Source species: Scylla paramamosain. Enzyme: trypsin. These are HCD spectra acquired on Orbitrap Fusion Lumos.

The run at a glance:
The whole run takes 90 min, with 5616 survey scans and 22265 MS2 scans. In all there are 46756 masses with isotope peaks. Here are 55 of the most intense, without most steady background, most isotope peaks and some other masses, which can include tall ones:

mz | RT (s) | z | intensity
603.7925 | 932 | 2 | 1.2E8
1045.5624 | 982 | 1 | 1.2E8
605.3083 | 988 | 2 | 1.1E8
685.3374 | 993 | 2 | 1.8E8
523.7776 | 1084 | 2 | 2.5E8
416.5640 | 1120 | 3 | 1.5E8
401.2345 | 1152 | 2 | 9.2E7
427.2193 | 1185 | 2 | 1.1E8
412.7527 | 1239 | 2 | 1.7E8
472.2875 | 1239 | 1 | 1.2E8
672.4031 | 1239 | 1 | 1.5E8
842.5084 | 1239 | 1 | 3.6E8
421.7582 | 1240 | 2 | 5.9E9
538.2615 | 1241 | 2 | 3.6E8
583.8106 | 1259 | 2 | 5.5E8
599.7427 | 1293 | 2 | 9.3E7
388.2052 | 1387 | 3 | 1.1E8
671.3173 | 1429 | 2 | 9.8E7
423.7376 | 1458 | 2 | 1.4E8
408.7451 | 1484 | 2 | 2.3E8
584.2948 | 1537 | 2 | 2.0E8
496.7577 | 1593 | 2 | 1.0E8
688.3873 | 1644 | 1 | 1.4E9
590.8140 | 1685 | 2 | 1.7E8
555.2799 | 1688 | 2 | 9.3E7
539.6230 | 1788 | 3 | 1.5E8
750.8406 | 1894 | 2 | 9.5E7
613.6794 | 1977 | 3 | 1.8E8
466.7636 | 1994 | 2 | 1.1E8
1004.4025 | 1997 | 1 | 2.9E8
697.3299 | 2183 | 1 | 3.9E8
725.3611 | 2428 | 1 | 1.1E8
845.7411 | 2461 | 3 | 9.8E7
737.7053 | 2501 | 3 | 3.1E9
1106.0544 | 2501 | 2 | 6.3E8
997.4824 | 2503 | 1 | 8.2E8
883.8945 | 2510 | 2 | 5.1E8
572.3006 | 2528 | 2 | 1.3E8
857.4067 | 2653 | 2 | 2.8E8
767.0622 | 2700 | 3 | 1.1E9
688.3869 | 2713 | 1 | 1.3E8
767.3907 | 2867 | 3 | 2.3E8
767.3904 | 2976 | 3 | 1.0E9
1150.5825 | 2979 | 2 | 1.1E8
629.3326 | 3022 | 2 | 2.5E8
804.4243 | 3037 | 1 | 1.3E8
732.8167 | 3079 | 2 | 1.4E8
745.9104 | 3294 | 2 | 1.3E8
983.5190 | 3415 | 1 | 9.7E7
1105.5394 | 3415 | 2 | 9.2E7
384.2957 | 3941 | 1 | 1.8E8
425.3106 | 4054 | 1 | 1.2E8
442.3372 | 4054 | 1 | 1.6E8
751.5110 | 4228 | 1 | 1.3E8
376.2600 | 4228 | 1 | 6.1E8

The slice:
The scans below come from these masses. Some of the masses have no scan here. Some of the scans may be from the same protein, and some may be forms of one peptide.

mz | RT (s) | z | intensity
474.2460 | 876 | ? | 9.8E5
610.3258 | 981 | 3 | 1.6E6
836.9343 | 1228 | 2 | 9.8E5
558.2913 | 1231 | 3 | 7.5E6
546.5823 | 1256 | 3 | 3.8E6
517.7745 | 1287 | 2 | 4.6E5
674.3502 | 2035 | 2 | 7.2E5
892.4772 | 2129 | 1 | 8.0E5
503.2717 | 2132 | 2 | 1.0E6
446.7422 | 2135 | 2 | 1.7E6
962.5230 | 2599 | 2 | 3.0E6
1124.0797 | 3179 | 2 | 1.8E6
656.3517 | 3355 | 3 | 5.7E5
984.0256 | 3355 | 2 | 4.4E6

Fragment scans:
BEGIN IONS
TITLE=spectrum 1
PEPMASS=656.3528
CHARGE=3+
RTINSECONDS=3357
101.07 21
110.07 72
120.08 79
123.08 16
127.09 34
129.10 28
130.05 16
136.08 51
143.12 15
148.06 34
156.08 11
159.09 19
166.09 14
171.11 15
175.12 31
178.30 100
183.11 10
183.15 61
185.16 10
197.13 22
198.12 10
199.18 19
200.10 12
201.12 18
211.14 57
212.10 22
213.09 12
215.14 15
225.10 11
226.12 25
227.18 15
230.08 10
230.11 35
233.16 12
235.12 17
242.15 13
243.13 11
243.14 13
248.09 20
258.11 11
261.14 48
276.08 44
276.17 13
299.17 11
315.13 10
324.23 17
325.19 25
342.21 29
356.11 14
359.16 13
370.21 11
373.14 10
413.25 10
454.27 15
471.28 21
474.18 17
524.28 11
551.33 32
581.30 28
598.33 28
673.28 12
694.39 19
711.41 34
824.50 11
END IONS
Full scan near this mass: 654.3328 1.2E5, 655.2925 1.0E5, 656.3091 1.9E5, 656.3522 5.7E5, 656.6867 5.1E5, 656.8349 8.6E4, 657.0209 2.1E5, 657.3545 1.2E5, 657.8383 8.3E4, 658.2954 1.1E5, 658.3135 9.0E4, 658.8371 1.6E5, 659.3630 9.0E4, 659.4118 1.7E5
Marked peaks: y1 148.06; y2 261.14; y4 471.28; b2 243.14; b3 342.21; b4 413.25; b6 598.33; b7 711.41; b8 824.50; y1-H2O 130.05; y2-H2O 243.13; b2-NH3 226.12; b3-NH3 325.19; b4-H2O(2+) 198.12; b5-NH3 524.28; b6-NH3 581.30; b7-NH3 694.39; b9-H2O(2+) 454.27; internal AVA 242.15; internal VAQ 299.17; internal DAQ 315.13; internal PLL 324.23; internal TQE 359.16; internal AVAQ 370.21; internal QED 373.14; internal TQED 474.18; imm. Q 101.07
Top hit: K[Carbamyl]AVAQGLITQEDAQPLLE (prob. 0.90)

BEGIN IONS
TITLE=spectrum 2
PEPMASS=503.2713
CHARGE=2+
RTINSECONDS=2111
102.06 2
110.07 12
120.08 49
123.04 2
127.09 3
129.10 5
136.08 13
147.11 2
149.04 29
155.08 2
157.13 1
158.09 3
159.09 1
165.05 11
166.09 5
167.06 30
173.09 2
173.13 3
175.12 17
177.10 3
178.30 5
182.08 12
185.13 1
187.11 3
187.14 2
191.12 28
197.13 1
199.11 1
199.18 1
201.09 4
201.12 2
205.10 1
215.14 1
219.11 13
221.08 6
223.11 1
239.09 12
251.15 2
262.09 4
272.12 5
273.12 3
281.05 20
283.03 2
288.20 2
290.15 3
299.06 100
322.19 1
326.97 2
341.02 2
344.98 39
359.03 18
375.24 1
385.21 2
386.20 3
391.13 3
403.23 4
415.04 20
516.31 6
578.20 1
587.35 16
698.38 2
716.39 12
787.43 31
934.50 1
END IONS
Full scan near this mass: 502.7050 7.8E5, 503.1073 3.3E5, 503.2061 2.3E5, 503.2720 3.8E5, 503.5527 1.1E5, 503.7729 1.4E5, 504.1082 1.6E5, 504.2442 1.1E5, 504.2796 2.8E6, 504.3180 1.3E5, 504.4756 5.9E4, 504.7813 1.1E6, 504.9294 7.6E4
Marked peaks: y1 175.12; y3 403.23; y4 516.31; y5 587.35; y7 787.43; y8 934.50; b2 219.11; b3 290.15; b7 716.39; y1-NH3 158.09; y2-NH3 273.12; y3-NH3 386.20; b7-H2O 698.38; a2 191.12; internal AEA 272.12; internal AEAL 385.21; imm. E 102.06; imm. F 120.08
Top hit: AFAEALLDR (prob. 0.99)

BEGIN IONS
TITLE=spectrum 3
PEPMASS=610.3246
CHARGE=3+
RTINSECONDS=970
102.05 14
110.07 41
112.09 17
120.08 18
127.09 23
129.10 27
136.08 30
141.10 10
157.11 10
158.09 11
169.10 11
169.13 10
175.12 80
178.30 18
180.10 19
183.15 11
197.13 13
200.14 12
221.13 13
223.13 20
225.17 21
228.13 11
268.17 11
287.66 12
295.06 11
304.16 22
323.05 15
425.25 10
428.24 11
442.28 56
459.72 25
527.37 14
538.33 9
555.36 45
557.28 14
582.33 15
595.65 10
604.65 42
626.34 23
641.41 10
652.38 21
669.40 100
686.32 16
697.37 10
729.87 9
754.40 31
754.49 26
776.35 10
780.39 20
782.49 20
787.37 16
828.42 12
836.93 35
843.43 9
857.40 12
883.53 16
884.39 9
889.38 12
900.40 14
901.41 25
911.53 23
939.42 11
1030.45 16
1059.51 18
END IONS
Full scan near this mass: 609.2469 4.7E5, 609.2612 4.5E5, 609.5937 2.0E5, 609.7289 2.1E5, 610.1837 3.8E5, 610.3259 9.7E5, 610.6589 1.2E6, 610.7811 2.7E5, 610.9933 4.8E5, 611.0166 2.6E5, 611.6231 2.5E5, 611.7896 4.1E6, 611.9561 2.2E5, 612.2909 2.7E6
Marked peaks: y1 175.12; y3(2+) 223.13; y4(2+) 287.66; y7(2+) 459.72; y12(2+) 729.87; y13(2+) 780.39; y14(2+) 836.93; b4 442.28; b5 555.36; b6 669.40; b7 782.49; b8 911.53; y1-H2O 157.11; y1-NH3 158.09; y3-NH3 428.24; y4-NH3 557.28; y5-NH3 686.32; y6-NH3 787.37; y7-NH3 901.41; y8-NH3 1030.45; y14-NH3(2+) 828.42; b2-NH3(2+) 127.09; b4-NH3 425.25; b5-NH3 538.33; b6-NH3 652.38; a5 527.37; a6 641.41; a7 754.49; a8 883.53; p-NH3(3+) 604.65; internal IN-CO 200.14; internal IN 228.13; imm. E 102.05; imm. R-NH3 112.09
Top hit: RLTAINLENTEENRR (prob. 0.99)

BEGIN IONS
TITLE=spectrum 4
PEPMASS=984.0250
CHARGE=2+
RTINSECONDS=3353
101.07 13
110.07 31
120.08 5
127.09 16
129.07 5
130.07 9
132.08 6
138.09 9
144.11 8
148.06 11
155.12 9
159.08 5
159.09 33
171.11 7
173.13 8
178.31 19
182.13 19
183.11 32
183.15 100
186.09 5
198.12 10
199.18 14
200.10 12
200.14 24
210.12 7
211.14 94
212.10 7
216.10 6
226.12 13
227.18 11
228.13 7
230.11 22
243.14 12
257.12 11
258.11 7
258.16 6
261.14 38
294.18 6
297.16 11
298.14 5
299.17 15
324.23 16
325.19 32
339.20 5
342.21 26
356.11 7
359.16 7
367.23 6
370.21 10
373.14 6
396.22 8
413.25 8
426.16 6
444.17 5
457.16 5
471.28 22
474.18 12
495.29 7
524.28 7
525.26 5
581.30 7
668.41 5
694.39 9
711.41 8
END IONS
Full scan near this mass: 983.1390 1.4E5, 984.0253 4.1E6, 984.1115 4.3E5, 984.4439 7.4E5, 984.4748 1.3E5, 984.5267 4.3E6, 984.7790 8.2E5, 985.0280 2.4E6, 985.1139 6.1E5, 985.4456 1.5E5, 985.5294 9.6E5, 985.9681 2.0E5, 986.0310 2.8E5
Marked peaks: y1 148.06; y2 261.14; y4 471.28; b2 243.14; b3 342.21; b4 413.25; b7 711.41; b2-NH3 226.12; b3-NH3 325.19; b4-NH3 396.22; b5-NH3 524.28; b6-NH3 581.30; b7-NH3 694.39; a1 144.11; internal AQG 257.12; internal AQP 297.16; internal VAQ 299.17; internal PLL 324.23; internal QPL 339.20; internal TQE 359.16; internal AVAQ 370.21; internal QED 373.14; internal QEDA 444.17; internal TQED 474.18; imm. Q 101.07
Top hit: K[Carbamyl]AVAQGLITQEDAQPLLE (prob. 0.40)

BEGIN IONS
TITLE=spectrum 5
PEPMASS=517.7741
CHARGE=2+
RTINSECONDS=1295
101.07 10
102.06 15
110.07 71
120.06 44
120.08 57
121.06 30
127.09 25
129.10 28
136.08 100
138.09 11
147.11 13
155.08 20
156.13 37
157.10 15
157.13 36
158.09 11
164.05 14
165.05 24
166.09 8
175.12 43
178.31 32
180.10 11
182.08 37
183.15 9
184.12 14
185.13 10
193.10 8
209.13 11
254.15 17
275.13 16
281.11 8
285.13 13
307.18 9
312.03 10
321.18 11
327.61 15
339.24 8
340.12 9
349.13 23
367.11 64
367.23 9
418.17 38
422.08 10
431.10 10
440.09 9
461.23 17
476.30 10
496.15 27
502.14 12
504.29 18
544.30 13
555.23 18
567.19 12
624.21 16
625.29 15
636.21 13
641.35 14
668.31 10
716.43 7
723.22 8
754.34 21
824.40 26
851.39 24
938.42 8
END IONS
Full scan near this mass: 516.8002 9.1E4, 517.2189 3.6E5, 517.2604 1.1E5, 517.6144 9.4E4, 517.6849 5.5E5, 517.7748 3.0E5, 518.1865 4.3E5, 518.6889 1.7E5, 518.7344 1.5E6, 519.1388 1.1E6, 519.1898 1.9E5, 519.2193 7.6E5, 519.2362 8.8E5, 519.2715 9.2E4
Marked peaks: y2 281.11; y3 418.17; y4 555.23; y5 668.31; y7 824.40; y8(2+) 461.23; b4 367.23; a2 183.15; a4 339.24; internal PGV 254.15; internal PGVIH 504.29; internal PGVIHH 641.35; imm. H 110.07; imm. F 120.08
Top hit: LPGVIHHFD (prob. 0.99)

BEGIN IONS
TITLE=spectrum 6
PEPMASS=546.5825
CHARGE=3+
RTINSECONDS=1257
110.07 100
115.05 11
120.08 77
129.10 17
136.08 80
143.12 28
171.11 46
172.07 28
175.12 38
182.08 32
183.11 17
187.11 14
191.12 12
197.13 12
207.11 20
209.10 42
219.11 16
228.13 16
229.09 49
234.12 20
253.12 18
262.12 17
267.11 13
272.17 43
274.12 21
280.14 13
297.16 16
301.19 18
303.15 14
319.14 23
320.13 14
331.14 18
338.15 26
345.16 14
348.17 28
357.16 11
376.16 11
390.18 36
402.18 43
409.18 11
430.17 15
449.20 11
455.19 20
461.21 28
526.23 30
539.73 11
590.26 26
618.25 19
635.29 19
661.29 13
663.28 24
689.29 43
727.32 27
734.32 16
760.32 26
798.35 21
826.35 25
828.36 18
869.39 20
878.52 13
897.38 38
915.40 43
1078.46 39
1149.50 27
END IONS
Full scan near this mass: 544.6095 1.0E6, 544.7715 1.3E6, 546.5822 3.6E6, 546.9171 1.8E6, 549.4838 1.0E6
Marked peaks: y1 182.08; y2 253.12; y3 390.18; y4 461.21; y5 590.26; y6 727.32; y7 828.36; y8 915.40; y9 1078.46; y9(2+) 539.73; y10 1149.50; y13(2+) 734.32; b2 171.11; b3 228.13; y8-H2O 897.38; y8-H2O(2+) 449.20; a2 143.12; internal GG 115.05; internal GN 172.07; internal FA-CO 191.12; internal AH 209.10; internal FA 219.11; internal GGN 229.09; internal NF-CO 234.12; internal NF 262.12; internal HE 267.11; internal AHA 280.14; internal GNF 319.14; internal HEA-H2O 320.13; internal HEA 338.15; internal GGNF 376.16; internal EAHA 409.18; internal STHE 455.19; imm. H 110.07; imm. F 120.08; imm. Y 136.08
Top hit: LGGNFAYSTHEAHAY (prob. 0.99)

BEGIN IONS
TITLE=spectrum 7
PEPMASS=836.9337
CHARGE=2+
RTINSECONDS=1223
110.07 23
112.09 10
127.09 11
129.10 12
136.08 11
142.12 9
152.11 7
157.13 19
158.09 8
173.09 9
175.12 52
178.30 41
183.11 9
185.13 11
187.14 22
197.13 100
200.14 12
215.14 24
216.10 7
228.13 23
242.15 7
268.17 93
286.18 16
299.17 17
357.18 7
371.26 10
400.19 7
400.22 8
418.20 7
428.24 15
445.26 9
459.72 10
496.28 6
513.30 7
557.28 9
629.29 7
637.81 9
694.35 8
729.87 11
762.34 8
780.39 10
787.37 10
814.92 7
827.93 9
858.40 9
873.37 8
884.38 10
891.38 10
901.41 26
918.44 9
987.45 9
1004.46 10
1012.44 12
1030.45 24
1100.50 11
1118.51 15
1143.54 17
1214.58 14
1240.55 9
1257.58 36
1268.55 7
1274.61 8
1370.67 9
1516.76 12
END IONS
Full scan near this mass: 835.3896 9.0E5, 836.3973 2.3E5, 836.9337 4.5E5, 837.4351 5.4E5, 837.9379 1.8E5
Against scan 3, the neutral mass is about 156.10 Da lighter. Recurring here: scan 3's y1, y7(2+), y12(2+) and y13(2+). Moved by the same mass: that scan's b4 to 286.18 (b3 here), b6 to 513.30 (b5 here).
Marked peaks: y1 175.12; y3 445.26; y7 918.44; y7(2+) 459.72; y10 1274.61; y10(2+) 637.81; y11(2+) 694.35; y12(2+) 729.87; y13(2+) 780.39; b2 215.14; b3 286.18; b5 513.30; y1-NH3 158.09; y3-NH3 428.24; y4-NH3 557.28; y6-NH3 787.37; y7-NH3 901.41; y8-NH3 1030.45; y9-NH3 1143.54; y10-NH3 1257.58; y10-NH3(2+) 629.29; y11-NH3 1370.67; b2-H2O 197.13; b3-H2O 268.17; b5-NH3 496.28; a2 187.14; p-H2O(2+) 827.93; internal AI-CO 157.13; internal TA 173.09; internal AI 185.13; internal IN-CO 200.14; internal NT 216.10; internal IN 228.13; internal AIN 299.17; internal NLE 357.18; internal ENR 400.19; internal TAIN 400.22; imm. R-NH3 112.09
Top hit: LTAINLENTEENRR (prob. 0.99)

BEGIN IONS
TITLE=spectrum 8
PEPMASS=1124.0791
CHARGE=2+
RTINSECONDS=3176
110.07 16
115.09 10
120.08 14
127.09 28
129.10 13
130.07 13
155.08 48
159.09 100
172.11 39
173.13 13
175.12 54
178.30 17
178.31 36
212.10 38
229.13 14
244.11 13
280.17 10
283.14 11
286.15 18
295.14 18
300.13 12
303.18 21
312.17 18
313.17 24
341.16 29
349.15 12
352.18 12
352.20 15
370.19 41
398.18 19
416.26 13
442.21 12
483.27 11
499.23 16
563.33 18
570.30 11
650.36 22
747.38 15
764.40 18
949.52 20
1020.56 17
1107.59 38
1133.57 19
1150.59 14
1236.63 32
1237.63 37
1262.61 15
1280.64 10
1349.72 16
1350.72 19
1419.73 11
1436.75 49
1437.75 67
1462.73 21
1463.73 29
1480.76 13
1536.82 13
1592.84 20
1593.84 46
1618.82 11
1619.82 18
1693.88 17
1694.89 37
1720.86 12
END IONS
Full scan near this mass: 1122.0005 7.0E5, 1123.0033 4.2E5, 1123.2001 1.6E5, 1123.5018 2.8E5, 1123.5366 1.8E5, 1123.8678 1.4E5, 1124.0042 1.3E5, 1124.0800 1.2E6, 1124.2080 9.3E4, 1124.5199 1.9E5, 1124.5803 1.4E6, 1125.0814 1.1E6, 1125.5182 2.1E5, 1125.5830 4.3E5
Marked peaks: nothing assigned
Top hit: no reliable match

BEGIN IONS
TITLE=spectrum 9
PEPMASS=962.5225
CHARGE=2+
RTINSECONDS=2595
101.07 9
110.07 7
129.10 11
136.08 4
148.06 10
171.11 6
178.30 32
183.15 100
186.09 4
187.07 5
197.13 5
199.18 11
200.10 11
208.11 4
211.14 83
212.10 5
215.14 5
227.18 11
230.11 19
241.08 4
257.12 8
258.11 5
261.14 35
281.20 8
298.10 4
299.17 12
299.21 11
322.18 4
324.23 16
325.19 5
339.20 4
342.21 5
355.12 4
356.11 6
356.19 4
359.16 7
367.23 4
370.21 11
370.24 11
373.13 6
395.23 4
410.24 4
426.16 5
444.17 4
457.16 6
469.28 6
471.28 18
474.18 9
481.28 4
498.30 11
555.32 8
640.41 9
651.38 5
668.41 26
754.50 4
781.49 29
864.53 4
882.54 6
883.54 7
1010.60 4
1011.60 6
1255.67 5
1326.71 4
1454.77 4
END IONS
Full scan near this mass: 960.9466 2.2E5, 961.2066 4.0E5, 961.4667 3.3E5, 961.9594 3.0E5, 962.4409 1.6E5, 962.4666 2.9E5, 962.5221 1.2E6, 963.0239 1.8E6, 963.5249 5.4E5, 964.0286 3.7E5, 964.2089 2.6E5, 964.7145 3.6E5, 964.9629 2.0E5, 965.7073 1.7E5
Compared with scan 1, this peptide measures about 43.01 Da lighter. Shared peaks include scan 1's y1, y2 and y4. Moved by the same mass: scan 1's b3 to 299.21, b4 to 370.24, b6 to 555.32, b7 to 668.41, b8 to 781.49.
Marked peaks: y1 148.06; y2 261.14; y4 471.28; b3 299.21; b4 370.24; b5 498.30; b6 555.32; b7 668.41; b8 781.49; b9 882.54; b10 1010.60; b3-H2O 281.20; b5-NH3 481.28; b7-NH3 651.38; b9-H2O 864.53; a7 640.41; internal AQG 257.12; internal VAQ 299.17; internal PLL 324.23; internal QPL 339.20; internal QED-H2O 355.12; internal VAQG 356.19; internal TQE 359.16; internal AVAQ 370.21; internal QED 373.13; internal AQPL 410.24; internal QEDA 444.17; internal TQED 474.18; imm. Q 101.07
Top hit: KAVAQGLITQEDAQPLLE (prob. 0.99)

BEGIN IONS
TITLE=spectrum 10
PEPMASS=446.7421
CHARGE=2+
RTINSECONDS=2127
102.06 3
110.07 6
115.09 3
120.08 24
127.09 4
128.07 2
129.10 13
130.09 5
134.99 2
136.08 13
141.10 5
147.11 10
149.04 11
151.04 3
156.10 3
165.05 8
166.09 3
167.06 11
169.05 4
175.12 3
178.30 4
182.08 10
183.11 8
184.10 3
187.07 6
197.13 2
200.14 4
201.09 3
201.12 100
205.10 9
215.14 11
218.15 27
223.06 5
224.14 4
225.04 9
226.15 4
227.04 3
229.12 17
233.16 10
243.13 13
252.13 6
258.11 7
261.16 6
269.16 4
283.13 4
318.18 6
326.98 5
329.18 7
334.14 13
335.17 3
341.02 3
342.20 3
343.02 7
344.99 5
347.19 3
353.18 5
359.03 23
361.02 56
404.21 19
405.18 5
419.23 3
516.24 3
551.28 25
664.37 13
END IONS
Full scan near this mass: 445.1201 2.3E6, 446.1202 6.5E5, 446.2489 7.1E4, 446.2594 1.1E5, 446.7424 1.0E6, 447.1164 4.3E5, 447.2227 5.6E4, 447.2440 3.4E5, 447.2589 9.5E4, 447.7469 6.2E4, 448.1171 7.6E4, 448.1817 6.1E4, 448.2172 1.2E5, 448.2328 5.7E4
Marked peaks: y1 147.11; y2 218.15; y3 347.19; y4 404.21; y5 551.28; y6 664.37; b2 229.12; b3 342.20; y1-H2O 129.10; y1-NH3 130.09; y2-H2O 200.14; y3-H2O 329.18; a2 201.12; internal GE 187.07; internal EA 201.09; internal FG 205.10; internal LF-CO 233.16; internal GEA 258.11; internal LF 261.16; internal LFG 318.18; internal FGE 334.14; internal FGEA 405.18; imm. E 102.06; imm. F 120.08
Top hit: DLLFGEAK (prob. 0.95)

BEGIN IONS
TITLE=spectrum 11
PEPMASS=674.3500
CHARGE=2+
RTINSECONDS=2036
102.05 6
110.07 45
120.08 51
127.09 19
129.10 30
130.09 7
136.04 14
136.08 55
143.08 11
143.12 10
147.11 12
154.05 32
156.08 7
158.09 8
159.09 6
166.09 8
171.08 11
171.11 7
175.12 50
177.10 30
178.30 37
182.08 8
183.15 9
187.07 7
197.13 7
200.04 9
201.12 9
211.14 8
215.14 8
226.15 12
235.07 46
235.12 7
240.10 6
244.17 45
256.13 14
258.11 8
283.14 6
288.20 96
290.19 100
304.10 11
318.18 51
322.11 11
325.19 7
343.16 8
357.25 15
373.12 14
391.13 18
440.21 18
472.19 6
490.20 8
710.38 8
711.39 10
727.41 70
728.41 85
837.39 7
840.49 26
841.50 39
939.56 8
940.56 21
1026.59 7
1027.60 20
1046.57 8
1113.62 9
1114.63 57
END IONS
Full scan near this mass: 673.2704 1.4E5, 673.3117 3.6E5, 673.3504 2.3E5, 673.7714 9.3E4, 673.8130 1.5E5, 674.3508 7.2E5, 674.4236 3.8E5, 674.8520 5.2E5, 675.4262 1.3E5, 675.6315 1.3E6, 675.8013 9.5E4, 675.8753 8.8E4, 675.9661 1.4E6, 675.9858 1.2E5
Marked peaks: y1 175.12; y2 288.20; y6 727.41; y7 840.49; y8 939.56; y9 1026.59; y10 1113.62; b2 235.07; b3 322.11; y1-NH3 158.09; y6-NH3 710.38; b2-CH4SO 171.08; b3-CH4SO 258.11; b3-H2O 304.10; b4-H2O 391.13; b5-H2O 490.20; internal PIN 325.19; internal IND 343.16; internal PIND 440.21
Top hit: SM[Oxidation]SSVIPINDIR (prob. 0.99)

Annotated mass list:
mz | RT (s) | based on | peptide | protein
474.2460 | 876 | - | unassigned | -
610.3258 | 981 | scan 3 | RLTAINLENTEENRR | Fructose-bisphosphate aldolase (A0AAW0UYP4)
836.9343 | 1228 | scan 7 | LTAINLENTEENRR | Fructose-bisphosphate aldolase (A0AAW0UYP4)
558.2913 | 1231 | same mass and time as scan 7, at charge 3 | LTAINLENTEENRR | Fructose-bisphosphate aldolase (A0AAW0UYP4)
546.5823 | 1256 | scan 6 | LGGNFAYSTHEAHAY | Cuticular protein (A0AAW0V4G5)
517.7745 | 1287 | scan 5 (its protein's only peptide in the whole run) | LPGVIHHFD | NADH dehydrogenase [ubiquinone] 1 alpha subcomplex subunit 7 (A0AAW0SXW0) (rests on one peptide)
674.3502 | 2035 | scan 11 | SM[Oxidation]SSVIPINDIR | Class II aldolase/adducin N-terminal domain-containing protein (A0AAW0TXE0)
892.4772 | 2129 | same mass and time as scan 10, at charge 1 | DLLFGEAK | Antilipopolysaccharide factor 2 (E7CN59)
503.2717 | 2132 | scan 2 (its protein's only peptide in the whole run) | AFAEALLDR | 15-hydroxyprostaglandin dehydrogenase [NAD(+)] (A0AAW0U176) (rests on one peptide)
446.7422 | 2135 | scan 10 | DLLFGEAK | Antilipopolysaccharide factor 2 (E7CN59)
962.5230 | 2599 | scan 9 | KAVAQGLITQEDAQPLLE | Antilipopolysaccharide factor 2 (E7CN59)
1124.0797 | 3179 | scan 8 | unassigned | -
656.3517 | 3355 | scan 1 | K[Carbamyl]AVAQGLITQEDAQPLLE | Antilipopolysaccharide factor 2 (E7CN59)
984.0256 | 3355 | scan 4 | K[Carbamyl]AVAQGLITQEDAQPLLE (only a guess) | Antilipopolysaccharide factor 2 (E7CN59), if the peptide is right

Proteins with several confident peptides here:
- Scans 1, 9 and 10: 2 peptides of Antilipopolysaccharide factor 2 (O3P69_002060, E7CN59). These scans cover residues 25-32 and 98-115 of its 115 residues. Scan 4 may belong here too.
- Scans 3 and 7: 2 peptides of Fructose-bisphosphate aldolase (O3P69_001657, A0AAW0UYP4). These scans cover residues 43-57 of its 363 residues.